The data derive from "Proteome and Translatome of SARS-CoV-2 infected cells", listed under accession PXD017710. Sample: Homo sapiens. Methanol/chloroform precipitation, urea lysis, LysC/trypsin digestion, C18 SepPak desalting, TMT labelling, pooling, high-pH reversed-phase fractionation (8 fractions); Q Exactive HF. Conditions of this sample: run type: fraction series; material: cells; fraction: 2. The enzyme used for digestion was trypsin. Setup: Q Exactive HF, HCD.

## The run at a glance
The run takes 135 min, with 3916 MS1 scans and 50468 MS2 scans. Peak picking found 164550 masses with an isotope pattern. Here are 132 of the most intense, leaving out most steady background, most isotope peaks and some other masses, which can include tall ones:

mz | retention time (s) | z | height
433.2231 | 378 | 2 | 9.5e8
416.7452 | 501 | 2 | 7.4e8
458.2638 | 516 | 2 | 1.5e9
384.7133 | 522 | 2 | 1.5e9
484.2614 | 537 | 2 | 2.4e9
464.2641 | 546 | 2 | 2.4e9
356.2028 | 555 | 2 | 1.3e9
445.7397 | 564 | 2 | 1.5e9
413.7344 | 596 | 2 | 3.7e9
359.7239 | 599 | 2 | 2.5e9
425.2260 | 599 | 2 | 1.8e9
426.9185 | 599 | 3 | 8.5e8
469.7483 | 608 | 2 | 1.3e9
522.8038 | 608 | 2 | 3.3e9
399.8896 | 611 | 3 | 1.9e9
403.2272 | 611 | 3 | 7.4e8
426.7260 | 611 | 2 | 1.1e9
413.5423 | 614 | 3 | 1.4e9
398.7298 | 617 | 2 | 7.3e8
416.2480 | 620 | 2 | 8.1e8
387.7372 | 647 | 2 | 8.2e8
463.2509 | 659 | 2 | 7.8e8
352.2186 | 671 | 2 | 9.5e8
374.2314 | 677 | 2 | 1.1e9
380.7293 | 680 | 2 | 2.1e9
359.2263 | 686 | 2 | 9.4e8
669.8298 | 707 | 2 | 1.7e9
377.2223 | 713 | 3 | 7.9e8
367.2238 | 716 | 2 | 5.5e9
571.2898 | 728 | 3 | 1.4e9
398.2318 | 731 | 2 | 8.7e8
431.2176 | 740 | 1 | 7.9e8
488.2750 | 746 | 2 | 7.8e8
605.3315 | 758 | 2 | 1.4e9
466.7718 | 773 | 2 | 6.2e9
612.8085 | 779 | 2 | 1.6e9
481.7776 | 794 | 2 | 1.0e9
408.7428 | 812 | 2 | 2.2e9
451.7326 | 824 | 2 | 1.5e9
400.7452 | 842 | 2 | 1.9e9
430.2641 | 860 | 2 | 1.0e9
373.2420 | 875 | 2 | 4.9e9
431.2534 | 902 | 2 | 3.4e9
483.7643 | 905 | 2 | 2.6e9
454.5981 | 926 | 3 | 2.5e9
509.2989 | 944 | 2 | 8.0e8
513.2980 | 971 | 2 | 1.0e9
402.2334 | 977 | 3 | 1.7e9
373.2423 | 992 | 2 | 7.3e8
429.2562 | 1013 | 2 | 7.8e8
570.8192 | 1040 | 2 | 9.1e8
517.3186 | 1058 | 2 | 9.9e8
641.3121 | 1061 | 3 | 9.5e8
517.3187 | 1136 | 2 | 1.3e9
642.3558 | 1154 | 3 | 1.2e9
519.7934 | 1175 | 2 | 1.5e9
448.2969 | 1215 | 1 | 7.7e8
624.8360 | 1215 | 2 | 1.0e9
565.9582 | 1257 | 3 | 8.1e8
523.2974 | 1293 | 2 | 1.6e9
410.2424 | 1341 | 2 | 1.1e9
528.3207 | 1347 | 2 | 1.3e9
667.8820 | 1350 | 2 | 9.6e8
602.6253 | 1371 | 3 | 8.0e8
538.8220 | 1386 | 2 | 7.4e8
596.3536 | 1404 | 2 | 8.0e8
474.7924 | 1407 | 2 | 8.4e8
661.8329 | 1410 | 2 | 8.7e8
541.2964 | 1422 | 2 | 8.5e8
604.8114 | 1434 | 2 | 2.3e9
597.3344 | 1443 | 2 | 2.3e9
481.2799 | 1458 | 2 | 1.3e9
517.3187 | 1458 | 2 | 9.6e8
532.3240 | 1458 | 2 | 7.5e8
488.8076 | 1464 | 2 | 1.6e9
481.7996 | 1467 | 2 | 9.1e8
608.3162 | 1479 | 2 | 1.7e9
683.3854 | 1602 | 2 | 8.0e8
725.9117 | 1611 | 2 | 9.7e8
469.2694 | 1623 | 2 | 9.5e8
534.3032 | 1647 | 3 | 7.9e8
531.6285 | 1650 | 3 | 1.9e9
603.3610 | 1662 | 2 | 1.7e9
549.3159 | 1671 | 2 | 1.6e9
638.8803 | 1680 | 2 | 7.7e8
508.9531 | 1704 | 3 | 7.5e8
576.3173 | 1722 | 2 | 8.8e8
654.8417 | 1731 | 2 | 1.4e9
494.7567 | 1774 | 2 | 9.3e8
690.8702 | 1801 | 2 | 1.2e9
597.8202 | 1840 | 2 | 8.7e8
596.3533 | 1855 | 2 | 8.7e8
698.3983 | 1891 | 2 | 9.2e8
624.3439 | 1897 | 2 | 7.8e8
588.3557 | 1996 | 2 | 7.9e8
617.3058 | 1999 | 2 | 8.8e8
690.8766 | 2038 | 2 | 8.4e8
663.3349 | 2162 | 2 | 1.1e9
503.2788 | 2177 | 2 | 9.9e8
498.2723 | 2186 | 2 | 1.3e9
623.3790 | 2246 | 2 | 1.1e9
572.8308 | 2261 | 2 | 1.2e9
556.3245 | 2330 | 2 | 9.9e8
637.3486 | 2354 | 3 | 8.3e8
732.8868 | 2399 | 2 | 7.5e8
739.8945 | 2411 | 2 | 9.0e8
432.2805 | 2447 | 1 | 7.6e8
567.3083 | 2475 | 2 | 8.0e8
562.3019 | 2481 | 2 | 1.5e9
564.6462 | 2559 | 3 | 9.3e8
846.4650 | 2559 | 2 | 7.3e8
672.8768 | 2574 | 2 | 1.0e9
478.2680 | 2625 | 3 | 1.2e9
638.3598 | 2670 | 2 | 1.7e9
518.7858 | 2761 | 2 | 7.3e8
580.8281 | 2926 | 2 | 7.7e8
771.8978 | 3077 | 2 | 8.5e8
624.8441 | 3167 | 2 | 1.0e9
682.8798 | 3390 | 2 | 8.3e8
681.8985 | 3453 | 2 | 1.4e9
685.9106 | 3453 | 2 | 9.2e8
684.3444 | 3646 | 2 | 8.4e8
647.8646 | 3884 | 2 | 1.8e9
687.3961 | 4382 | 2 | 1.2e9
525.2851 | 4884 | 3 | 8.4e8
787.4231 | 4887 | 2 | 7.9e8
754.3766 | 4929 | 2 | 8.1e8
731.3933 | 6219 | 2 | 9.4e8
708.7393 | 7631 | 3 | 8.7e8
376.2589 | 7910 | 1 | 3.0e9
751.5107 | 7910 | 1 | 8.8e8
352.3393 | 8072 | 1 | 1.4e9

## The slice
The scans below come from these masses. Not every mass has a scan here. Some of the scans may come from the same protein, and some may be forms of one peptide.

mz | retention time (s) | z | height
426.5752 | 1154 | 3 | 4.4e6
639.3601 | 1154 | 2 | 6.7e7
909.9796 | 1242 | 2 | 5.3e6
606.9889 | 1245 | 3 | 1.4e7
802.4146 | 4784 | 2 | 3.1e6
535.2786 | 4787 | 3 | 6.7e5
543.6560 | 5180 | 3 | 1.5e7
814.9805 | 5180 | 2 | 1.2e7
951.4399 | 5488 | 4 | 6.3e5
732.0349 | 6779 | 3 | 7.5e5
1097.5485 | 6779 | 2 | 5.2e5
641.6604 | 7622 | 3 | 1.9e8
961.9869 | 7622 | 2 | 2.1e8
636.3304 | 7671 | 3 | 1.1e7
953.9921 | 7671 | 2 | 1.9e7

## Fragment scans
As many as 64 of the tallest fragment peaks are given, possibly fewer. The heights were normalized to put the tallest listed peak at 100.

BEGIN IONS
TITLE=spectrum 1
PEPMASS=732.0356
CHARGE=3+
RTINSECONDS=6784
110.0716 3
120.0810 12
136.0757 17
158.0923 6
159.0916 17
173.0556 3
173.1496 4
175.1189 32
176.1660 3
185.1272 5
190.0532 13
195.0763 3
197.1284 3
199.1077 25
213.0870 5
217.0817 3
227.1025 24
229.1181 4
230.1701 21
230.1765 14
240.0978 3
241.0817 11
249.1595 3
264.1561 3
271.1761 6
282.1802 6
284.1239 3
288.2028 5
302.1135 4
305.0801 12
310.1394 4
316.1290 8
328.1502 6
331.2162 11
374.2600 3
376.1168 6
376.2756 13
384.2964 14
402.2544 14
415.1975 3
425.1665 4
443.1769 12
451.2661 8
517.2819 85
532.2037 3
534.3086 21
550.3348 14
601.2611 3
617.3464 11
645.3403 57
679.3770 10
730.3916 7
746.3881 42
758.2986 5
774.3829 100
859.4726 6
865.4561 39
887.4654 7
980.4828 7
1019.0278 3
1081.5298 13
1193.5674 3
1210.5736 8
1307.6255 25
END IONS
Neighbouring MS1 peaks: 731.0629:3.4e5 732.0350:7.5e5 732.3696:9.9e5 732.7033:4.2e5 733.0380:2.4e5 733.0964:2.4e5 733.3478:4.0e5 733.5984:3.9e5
Call: (+229.16)-TADQEIPETDWEVYLR, 99%
Annotated peaks: 774.3829 -> b5 | 517.2819 -> b3 | 645.3403 -> b4 | 746.3881 -> a5 | 865.4561 -> y6 | 175.1189 -> y1 | 199.1077 -> internal-PE-CO | 1307.6255 -> y10 | 227.1025 -> internal-PE | 230.1701 -> whole tag | 136.0757 -> imm. Y | 159.0916 -> imm. W | 402.2544 -> b2 | 550.3348 -> y4 | 1081.5298 -> y8 | 443.1769 -> internal-PETD | 617.3464 -> a4 | 331.2162 -> b1 | 679.3770 -> y5 | 1210.5736 -> y9 | 316.1290 -> internal-WE | 451.2661 -> y3 | 887.4654 -> b6 | 980.4828 -> y7 | 328.1502 -> internal-PET | 158.0923 -> y1-NH3 | 271.1761 -> y2-NH3 | 859.4726 -> a6 | 758.2986 -> internal-PETDWE | 288.2028 -> y2 | 302.1135 -> internal-DW | 229.1181 -> internal-EV | 310.1394 -> internal-PET-H2O | 217.0817 -> internal-TD | 415.1975 -> internal-WEV | 374.2600 -> a2 | 532.2037 -> internal-ETDW

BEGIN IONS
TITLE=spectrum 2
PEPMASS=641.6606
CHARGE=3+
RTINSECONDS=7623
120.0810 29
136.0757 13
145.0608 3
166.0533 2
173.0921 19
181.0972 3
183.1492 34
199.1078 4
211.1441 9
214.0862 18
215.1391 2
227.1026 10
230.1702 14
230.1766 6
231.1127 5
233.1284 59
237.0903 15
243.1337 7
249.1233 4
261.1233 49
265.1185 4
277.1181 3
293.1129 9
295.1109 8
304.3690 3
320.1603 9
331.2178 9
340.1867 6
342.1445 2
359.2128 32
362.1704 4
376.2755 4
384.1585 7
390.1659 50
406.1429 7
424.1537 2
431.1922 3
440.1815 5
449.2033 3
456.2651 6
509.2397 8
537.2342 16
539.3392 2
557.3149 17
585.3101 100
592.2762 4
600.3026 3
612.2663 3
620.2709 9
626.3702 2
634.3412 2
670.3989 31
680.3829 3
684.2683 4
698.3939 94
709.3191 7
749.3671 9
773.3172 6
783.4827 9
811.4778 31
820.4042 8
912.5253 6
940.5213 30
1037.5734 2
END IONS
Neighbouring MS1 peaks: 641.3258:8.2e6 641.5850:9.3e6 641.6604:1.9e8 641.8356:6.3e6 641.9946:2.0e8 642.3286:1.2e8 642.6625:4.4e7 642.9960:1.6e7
Call: (+229.16)-EPELLEPIPYEFM(+15.99)A, 99%
Annotated peaks: 585.3101 -> b3 | 698.3939 -> b4 | 233.1284 -> internal-PY-CO | 390.1659 -> internal-PYE | 261.1233 -> internal-PY | 183.1492 -> internal-PI-CO | 359.2128 -> b1 | 811.4778 -> b5 | 670.3989 -> a4 | 940.5213 -> b6 | 120.0810 -> imm. F | 173.0921 -> y2-CH4SO | 557.3149 -> a3 | 537.2342 -> internal-PYEF | 237.0903 -> y2 | 230.1702 -> whole tag | 136.0757 -> imm. Y | 227.1026 -> internal-PE | 320.1603 -> y3-CH4SO | 293.1129 -> internal-YE | 211.1441 -> internal-PI | 783.4827 -> a5 | 331.2178 -> a1 | 295.1109 -> internal-FM(+15.99) | 384.1585 -> y3 | 243.1337 -> internal-EL | 406.1429 -> internal-EFM(+15.99)-H2O | 709.3191 -> y6-CH4SO | 773.3172 -> y6 | 912.5253 -> a6 | 456.2651 -> b2 | 340.1867 -> internal-PEL | 440.1815 -> internal-YEF | 249.1233 -> internal-EF-CO | 199.1078 -> internal-PE-CO | 684.2683 -> internal-PYEFM(+15.99) | 265.1185 -> internal-YE-CO | 277.1181 -> internal-EF | 600.3026 -> internal-PIPYE | 680.3829 -> b4-H2O | 612.2663 -> y5-CH4SO | 449.2033 -> y4-CH4SO | 1037.5734 -> b7 | 424.1537 -> internal-EFM(+15.99) | 215.1391 -> internal-EL-CO

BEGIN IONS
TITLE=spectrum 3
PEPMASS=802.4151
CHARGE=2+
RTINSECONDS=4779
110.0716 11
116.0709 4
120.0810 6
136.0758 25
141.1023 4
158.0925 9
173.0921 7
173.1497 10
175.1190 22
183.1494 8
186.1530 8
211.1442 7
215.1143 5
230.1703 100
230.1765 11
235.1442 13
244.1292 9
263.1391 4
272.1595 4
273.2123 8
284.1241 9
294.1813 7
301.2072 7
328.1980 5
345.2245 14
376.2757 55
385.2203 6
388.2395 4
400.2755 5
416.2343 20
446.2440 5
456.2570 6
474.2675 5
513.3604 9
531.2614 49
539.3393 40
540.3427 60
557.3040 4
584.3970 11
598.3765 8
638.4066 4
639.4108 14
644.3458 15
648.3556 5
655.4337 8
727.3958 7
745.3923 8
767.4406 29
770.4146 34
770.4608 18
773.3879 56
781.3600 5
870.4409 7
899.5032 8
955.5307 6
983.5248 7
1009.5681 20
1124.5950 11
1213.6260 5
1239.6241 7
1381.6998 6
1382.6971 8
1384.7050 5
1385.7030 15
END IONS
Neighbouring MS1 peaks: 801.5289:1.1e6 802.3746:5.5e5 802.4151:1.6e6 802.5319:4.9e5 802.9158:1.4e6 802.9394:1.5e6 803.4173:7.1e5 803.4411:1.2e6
Call: (+229.16)-ADDLEPIM(+15.99)ELGR, 99%
Annotated peaks: 230.1703 -> whole tag | 773.3879 -> b5 | 531.2614 -> b3 | 770.4146 -> p-CH4SO^2+ | 767.4406 -> y7-CH4SO | 175.1190 -> y1 | 416.2343 -> b2 | 1009.5681 -> y9-CH4SO | 644.3458 -> b4 | 345.2245 -> y3 | 1124.5950 -> y10-CH4SO | 158.0925 -> y1-NH3 | 273.2123 -> a1 | 745.3923 -> a5 | 870.4409 -> b6 | 983.5248 -> b7 | 301.2072 -> b1 | 1239.6241 -> y11-CH4SO | 955.5307 -> a7 | 456.2570 -> y4-H2O | 328.1980 -> y3-NH3 | 215.1143 -> y2-NH3 | 474.2675 -> y4 | 557.3040 -> y5-CH4SO | 388.2395 -> a2

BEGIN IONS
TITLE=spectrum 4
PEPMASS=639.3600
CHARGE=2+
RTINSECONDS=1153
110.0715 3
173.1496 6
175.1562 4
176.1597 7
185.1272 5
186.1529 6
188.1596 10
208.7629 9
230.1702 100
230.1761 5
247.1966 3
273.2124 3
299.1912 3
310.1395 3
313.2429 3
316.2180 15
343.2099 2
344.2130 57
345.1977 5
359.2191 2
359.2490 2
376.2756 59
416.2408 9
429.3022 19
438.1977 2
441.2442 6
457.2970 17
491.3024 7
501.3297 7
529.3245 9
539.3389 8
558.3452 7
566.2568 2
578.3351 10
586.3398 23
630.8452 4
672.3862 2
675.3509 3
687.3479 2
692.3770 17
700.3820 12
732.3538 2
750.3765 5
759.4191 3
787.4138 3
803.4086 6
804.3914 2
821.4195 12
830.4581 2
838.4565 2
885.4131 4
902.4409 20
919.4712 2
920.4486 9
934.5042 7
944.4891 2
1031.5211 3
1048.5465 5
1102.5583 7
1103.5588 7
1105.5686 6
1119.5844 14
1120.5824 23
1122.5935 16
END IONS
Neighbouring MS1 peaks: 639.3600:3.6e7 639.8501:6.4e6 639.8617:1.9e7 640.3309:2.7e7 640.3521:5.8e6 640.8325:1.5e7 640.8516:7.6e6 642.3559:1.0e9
Call: (+229.16)-NIENSDK(+229.16), 99%
Annotated peaks: 230.1702 -> whole tag | 376.2756 -> y1 | 344.2130 -> b1 | 586.3398 -> b3 | 902.4409 -> b6 | 429.3022 -> a2 | 692.3770 -> y4 | 457.2970 -> b2 | 316.2180 -> a1 | 700.3820 -> b4 | 821.4195 -> y5 | 578.3351 -> y3 | 491.3024 -> y2 | 934.5042 -> y6 | 558.3452 -> a3 | 803.4086 -> y5-H2O | 630.8452 -> p-NH3^2+ | 885.4131 -> b6-NH3 | 759.4191 -> a5 | 787.4138 -> b5 | 675.3509 -> y4-NH3 | 359.2490 -> y1-NH3 | 804.3914 -> y5-NH3 | 672.3862 -> a4

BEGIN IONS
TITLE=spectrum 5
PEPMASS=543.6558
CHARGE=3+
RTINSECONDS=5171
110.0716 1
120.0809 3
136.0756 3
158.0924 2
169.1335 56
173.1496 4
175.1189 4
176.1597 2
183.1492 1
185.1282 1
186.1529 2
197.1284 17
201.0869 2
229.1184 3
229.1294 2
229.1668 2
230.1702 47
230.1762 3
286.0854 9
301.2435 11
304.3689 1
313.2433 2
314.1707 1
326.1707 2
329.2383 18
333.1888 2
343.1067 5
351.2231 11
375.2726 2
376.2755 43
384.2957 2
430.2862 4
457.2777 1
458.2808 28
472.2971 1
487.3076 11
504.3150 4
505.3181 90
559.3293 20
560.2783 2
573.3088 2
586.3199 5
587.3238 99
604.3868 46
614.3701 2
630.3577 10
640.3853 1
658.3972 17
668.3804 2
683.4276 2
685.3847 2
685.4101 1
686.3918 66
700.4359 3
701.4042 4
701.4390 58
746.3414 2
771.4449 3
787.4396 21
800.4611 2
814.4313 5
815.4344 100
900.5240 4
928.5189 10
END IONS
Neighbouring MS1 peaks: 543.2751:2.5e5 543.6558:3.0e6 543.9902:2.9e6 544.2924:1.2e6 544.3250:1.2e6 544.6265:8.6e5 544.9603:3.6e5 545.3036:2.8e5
Call: (+229.16)-VEEVELPVEK(+229.16), 99%
Annotated peaks: 815.4344 -> b5 | 587.3238 -> b3 | 505.3181 -> y2 | 686.3918 -> b4 | 701.4390 -> y4 | 169.1335 -> internal-PV-CO | 230.1702 -> whole tag | 604.3868 -> y3 | 376.2755 -> y1 | 458.2808 -> b2 | 787.4396 -> a5 | 559.3293 -> a3 | 329.2383 -> b1 | 197.1284 -> internal-PV | 658.3972 -> a4 | 487.3076 -> y2-H2O | 351.2231 -> y4^2+ | 301.2435 -> a1 | 928.5189 -> b6 | 900.5240 -> a6 | 430.2862 -> a2 | 229.1184 -> internal-EV | 668.3804 -> b4-H2O | 326.1707 -> internal-PVE | 683.4276 -> y4-H2O

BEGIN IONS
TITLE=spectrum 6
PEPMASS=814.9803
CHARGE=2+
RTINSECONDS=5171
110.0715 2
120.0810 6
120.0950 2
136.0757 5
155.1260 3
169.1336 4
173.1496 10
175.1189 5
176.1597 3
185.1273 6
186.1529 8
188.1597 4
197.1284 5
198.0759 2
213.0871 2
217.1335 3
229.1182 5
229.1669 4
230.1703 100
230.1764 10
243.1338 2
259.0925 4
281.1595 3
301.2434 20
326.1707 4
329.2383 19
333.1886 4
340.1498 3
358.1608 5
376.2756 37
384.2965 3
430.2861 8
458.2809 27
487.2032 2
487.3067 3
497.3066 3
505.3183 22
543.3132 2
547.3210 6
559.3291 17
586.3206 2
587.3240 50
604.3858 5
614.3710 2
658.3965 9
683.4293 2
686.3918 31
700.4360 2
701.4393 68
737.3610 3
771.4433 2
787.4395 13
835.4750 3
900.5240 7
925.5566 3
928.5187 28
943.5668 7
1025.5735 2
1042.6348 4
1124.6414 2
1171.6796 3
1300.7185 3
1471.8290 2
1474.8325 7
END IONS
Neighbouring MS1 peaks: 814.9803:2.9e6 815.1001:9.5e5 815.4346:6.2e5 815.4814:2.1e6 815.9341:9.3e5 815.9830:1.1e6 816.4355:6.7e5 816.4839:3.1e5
Same neutral mass as scan 5, in a different charge state and at about the same time. Recurring here: scan 5's b2, b3, b4, b6, y1, y2, y3 and y4.
Call: (+229.16)-VEEVELPVEK(+229.16), 99%
Annotated peaks: 230.1703 -> whole tag | 701.4393 -> y4 | 587.3240 -> b3 | 376.2756 -> y1 | 686.3918 -> b4 | 928.5187 -> b6 | 458.2809 -> b2 | 505.3183 -> y2 | 301.2434 -> a1 | 329.2383 -> b1 | 559.3291 -> a3 | 658.3965 -> a4 | 430.2861 -> a2 | 943.5668 -> y6 | 900.5240 -> a6 | 358.1608 -> internal-EEV | 229.1182 -> internal-EV | 197.1284 -> internal-PV | 604.3858 -> y3 | 259.0925 -> internal-EE | 1042.6348 -> y7 | 326.1707 -> internal-PVE | 169.1336 -> internal-PV-CO | 925.5566 -> y6-H2O | 340.1498 -> internal-EEV-H2O | 1300.7185 -> y9 | 1171.6796 -> y8 | 487.3067 -> y2-H2O | 487.2032 -> internal-EEVE | 243.1338 -> internal-EL | 683.4293 -> y4-H2O | 1025.5735 -> b7 | 1124.6414 -> b8

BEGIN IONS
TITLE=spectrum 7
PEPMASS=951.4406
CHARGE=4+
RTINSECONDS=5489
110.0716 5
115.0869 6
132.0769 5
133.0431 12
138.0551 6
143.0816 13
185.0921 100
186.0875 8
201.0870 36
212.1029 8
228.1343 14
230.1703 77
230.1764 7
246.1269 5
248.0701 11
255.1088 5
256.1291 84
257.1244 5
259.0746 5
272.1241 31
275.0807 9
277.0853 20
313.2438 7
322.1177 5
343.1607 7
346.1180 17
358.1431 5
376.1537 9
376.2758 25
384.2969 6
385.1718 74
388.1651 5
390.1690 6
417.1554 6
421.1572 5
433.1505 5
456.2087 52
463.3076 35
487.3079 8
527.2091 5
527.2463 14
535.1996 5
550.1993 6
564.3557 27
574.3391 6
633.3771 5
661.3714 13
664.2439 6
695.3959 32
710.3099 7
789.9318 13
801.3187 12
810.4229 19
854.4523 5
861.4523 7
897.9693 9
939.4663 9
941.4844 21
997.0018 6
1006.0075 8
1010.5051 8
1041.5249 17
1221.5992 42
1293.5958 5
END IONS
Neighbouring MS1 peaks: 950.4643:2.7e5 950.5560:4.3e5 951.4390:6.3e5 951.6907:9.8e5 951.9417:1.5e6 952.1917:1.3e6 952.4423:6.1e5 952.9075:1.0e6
Call: (+42.01)-AAAEAANC(+57.02)IM(+15.99)EVSC(+57.02)GQAESSEK(+229.16)PNAEDMTSK(+229.16), 99%
Annotated peaks: 185.0921 -> b2 | 256.1291 -> b3 | 230.1703 -> whole tag | 385.1718 -> b4 | 456.2087 -> b5 | 1221.5992 -> y9 | 201.0870 -> internal-AE | 463.3076 -> y2 | 695.3959 -> y4 | 272.1241 -> internal-AAE | 564.3557 -> y3 | 376.2758 -> y1 | 941.4844 -> y13^2+ | 277.0853 -> internal-M(+15.99)E | 810.4229 -> y5 | 346.1180 -> internal-ANC(+57.02) | 1041.5249 -> y15^2+ | 228.1343 -> a3 | 527.2463 -> b6 | 143.0816 -> internal-AA | 789.9318 -> y10^2+ | 661.3714 -> internal-SSEK(+229.16) | 801.3187 -> b8 | 133.0431 -> imm. C(cam) | 248.0701 -> internal-SC(+57.02) | 376.1537 -> internal-M(+15.99)EV | 275.0807 -> internal-NC(+57.02) | 897.9693 -> y12^2+ | 939.4663 -> y6 | 1010.5051 -> y7 | 1006.0075 -> y14^2+ | 212.1029 -> internal-PN | 186.0875 -> internal-AN | 487.3079 -> internal-EK(+229.16) | 343.1607 -> internal-AAEA | 115.0869 -> internal-AA-CO | 574.3391 -> internal-SEK(+229.16) | 390.1690 -> internal-IM(+15.99)E | 417.1554 -> internal-AANC(+57.02) | 997.0018 -> y14-H2O^2+ | 550.1993 -> internal-C(+57.02)IM(+15.99)E | 854.4523 -> y11^2+ | 257.1244 -> internal-AAN | 358.1431 -> internal-M(+15.99)EV-H2O | 388.1651 -> internal-NC(+57.02)I | 527.2091 -> internal-PNAED | 433.1505 -> internal-SC(+57.02)GQ | 535.1996 -> internal-NC(+57.02)IM(+15.99) | 259.0746 -> internal-M(+15.99)E-H2O | 421.1572 -> internal-C(+57.02)IM(+15.99)

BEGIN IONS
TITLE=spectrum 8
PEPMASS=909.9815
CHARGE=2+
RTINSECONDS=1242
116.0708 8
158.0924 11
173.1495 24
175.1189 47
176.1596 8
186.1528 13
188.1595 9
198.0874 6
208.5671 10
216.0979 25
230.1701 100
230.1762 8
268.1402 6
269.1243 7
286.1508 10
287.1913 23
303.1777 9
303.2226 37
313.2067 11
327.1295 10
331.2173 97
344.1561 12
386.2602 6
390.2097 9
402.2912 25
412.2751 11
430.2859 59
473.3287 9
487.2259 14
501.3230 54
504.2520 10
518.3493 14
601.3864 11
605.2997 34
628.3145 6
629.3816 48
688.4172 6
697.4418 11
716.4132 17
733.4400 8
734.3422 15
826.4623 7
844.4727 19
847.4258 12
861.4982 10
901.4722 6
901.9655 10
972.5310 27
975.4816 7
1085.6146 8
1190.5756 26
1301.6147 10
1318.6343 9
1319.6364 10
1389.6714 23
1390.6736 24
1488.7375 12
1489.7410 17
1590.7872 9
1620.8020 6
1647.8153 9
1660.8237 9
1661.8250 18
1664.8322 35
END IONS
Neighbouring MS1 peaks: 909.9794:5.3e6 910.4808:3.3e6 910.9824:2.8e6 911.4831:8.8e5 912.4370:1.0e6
Call: (+229.16)-TVAQSQQLETNSQR, 99%
Annotated peaks: 230.1701 -> whole tag | 331.2173 -> b1 | 430.2859 -> b2 | 501.3230 -> b3 | 629.3816 -> b4 | 175.1189 -> y1 | 303.2226 -> a1 | 605.2997 -> y5 | 972.5310 -> b7 | 1190.5756 -> y10 | 402.2912 -> a2 | 216.0979 -> internal-QS | 1390.6736 -> y12 isotope | 1389.6714 -> y12 | 844.4727 -> b6 | 1489.7410 -> y13 isotope | 716.4132 -> b5 | 734.3422 -> y6 | 487.2259 -> y4-NH3 | 344.1561 -> internal-QSQ | 1488.7375 -> y13 | 847.4258 -> y7 | 158.0924 -> y1-NH3 | 601.3864 -> a4 | 412.2751 -> b2-H2O | 286.1508 -> y2-NH3 | 1319.6364 -> y11 isotope | 504.2520 -> y4 | 1301.6147 -> y11-NH3 | 390.2097 -> y3 | 473.3287 -> a3 | 303.1777 -> y2 | 1318.6343 -> y11 | 1085.6146 -> b8 | 826.4623 -> b6-H2O | 975.4816 -> y8 | 198.0874 -> internal-QS-H2O | 901.4722 -> p-NH3^2+ | 688.4172 -> a5

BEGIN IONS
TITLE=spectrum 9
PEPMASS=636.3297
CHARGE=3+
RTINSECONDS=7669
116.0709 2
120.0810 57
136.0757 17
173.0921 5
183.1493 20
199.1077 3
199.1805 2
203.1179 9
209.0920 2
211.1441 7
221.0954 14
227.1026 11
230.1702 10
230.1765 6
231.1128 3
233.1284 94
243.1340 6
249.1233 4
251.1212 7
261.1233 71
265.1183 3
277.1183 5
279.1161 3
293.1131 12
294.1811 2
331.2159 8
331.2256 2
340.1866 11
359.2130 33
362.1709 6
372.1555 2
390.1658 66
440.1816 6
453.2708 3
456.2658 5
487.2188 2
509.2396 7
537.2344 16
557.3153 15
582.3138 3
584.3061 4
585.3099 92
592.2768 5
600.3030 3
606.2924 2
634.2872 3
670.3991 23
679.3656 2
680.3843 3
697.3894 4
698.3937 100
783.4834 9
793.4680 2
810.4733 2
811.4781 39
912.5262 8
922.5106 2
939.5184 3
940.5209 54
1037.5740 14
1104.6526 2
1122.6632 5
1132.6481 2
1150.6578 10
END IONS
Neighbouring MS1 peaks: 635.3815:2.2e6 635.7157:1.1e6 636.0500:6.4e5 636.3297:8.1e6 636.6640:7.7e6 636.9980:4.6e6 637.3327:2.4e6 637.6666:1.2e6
Compared with scan 2, this peptide measures about 15.99 Da lighter. The peaks in common include scan 2's b1, b2, b3, b4, b5, b6 and b7. Shifted by that mass: that scan's y2 to 221.0954.
Call: (+229.16)-EPELLEPIPYEFMA, 99%
Annotated peaks: 698.3937 -> b4 | 233.1284 -> internal-PY-CO | 585.3099 -> b3 | 261.1233 -> internal-PY | 390.1658 -> internal-PYE | 120.0810 -> imm. F | 940.5209 -> b6 | 811.4781 -> b5 | 359.2130 -> b1 | 670.3991 -> a4 | 183.1493 -> internal-PI-CO | 136.0757 -> imm. Y | 537.2344 -> internal-PYEF | 557.3153 -> a3 | 221.0954 -> y2 | 1037.5740 -> b7 | 293.1131 -> internal-YE | 340.1866 -> internal-PEL | 227.1026 -> internal-PE | 1150.6578 -> b8 | 230.1702 -> whole tag | 783.4834 -> a5 | 331.2159 -> a1 | 912.5262 -> a6 | 211.1441 -> internal-PI | 251.1212 -> internal-FM-CO | 243.1340 -> internal-EL | 440.1816 -> internal-YEF | 277.1183 -> internal-EF | 456.2658 -> b2 | 1122.6632 -> a8 | 249.1233 -> internal-EF-CO | 582.3138 -> internal-PELLE | 265.1183 -> internal-YE-CO | 453.2708 -> internal-PELL | 279.1161 -> internal-FM | 680.3843 -> b4-H2O | 600.3030 -> internal-PIPYE | 199.1077 -> internal-PE-CO | 372.1555 -> internal-PYE-H2O | 679.3656 -> internal-PELLEP | 209.0920 -> internal-PE-H2O | 1132.6481 -> b8-H2O | 922.5106 -> b6-H2O | 793.4680 -> b5-H2O

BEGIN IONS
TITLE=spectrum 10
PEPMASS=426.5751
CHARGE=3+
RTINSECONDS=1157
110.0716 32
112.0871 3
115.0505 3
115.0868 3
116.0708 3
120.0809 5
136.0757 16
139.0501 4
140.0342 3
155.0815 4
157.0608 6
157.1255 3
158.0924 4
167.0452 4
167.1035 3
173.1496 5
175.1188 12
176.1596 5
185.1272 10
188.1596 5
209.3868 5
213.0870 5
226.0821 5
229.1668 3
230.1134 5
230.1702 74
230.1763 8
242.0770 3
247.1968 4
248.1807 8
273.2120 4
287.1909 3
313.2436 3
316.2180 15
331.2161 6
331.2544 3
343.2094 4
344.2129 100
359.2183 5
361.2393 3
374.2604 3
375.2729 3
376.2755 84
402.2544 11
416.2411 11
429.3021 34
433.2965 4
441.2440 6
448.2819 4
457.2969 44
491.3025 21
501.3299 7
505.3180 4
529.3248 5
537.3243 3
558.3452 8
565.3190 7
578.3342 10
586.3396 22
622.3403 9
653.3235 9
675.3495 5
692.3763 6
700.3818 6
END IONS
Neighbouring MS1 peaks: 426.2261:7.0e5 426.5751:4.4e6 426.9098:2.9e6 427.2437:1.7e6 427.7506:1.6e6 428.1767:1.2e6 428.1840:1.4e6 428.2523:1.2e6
The same neutral mass as scan 4, in a different charge state and at about the same time. Recurring here: that scan's b1, b2, b3, b4, y1, y2, y3 and y4.
Call: (+229.16)-NIENSDK(+229.16), 99%
Annotated peaks: 344.2129 -> b1 | 376.2755 -> y1 | 230.1702 -> whole tag | 457.2969 -> b2 | 429.3021 -> a2 | 586.3396 -> b3 | 491.3025 -> y2 | 316.2180 -> a1 | 578.3342 -> y3 | 558.3452 -> a3 | 700.3818 -> b4 | 692.3763 -> y4 | 675.3495 -> y4-NH3

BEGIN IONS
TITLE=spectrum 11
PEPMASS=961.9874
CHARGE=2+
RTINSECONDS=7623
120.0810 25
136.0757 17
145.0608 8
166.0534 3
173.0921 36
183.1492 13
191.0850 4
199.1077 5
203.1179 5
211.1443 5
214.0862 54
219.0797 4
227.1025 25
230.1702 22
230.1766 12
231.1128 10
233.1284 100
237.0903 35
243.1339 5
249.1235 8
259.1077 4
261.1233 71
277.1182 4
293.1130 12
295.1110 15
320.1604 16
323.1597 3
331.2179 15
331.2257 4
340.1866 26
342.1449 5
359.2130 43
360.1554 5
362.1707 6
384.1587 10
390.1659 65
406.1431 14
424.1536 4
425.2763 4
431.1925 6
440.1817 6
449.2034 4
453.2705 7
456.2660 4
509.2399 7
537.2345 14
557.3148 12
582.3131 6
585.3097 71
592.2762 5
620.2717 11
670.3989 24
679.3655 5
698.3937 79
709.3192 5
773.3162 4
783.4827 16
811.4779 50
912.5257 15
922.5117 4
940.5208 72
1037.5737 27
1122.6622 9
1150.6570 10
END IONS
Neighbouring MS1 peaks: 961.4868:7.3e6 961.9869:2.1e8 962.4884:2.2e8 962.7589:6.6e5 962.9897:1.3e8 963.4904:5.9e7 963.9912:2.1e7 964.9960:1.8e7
Same neutral mass as scan 2, at another charge and at about the same time. The peaks in common include that scan's b3, b4, b5, b6, b7, y2, y3 and y6.
Call: (+229.16)-EPELLEPIPYEFM(+15.99)A, 99%
Annotated peaks: 698.3937 -> b4 | 940.5208 -> b6 | 585.3097 -> b3 | 390.1659 -> internal-PYE | 811.4779 -> b5 | 359.2130 -> b1 | 173.0921 -> y2-CH4SO | 237.0903 -> y2 | 1037.5737 -> b7 | 340.1866 -> internal-PEL | 120.0810 -> imm. F | 670.3989 -> a4 | 230.1702 -> whole tag | 136.0757 -> imm. Y | 320.1604 -> y3-CH4SO | 783.4827 -> a5 | 331.2179 -> a1 | 912.5257 -> a6 | 406.1431 -> internal-EFM(+15.99)-H2O | 537.2345 -> internal-PYEF | 557.3148 -> a3 | 384.1587 -> y3 | 1150.6570 -> b8 | 1122.6622 -> a8 | 453.2705 -> internal-PELL | 582.3131 -> internal-PELLE | 440.1817 -> internal-YEF | 679.3655 -> internal-PELLEP | 709.3192 -> y6-CH4SO | 219.0797 -> y2-H2O | 424.1536 -> internal-EFM(+15.99) | 922.5117 -> b6-H2O | 449.2034 -> y4-CH4SO | 773.3162 -> y6 | 456.2660 -> b2

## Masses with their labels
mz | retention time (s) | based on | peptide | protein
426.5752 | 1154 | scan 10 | (+229.16)-NIENSDK(+229.16) | BAG2
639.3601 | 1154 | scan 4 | (+229.16)-NIENSDK(+229.16) | BAG2
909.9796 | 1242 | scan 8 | (+229.16)-TVAQSQQLETNSQR | RFC3
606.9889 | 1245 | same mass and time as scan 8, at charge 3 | (+229.16)-TVAQSQQLETNSQR | RFC3
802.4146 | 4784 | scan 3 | (+229.16)-ADDLEPIM(+15.99)ELGR | MAP2K6
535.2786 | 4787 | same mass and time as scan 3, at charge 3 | (+229.16)-ADDLEPIM(+15.99)ELGR | MAP2K6
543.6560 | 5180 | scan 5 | (+229.16)-VEEVELPVEK(+229.16) | PRMT1 (or a close relative)
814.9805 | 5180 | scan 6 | (+229.16)-VEEVELPVEK(+229.16) | PRMT1 (or a close relative)
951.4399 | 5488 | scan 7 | (+42.01)-AAAEAANC(+57.02)IM(+15.99)EVSC(+57.02)GQAESSEK(+229.16)PNAEDMTSK(+229.16) | a variant or close relative of PRMT1
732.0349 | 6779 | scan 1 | (+229.16)-TADQEIPETDWEVYLR | RFC3
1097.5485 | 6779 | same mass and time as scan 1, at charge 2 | (+229.16)-TADQEIPETDWEVYLR | RFC3
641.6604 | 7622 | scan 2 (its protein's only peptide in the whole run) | (+229.16)-EPELLEPIPYEFM(+15.99)A | RPL21 (rests on one peptide)
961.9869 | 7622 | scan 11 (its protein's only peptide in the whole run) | (+229.16)-EPELLEPIPYEFM(+15.99)A | RPL21 (rests on one peptide)
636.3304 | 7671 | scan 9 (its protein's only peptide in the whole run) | (+229.16)-EPELLEPIPYEFMA | RPL21 (rests on one peptide)
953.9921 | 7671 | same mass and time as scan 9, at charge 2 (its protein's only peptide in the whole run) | (+229.16)-EPELLEPIPYEFMA | RPL21 (rests on one peptide)

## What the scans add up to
- Scans 1 and 8: 2 peptides of Replication factor C subunit 3 (RFC3, P40938). These scans cover residues 114-127 and 241-256 of its 356 residues.
- Scans 5, 6 and 7: 2 peptides of Protein arginine N-methyltransferase 1 (PRMT1, Q99873) or of its close relatives.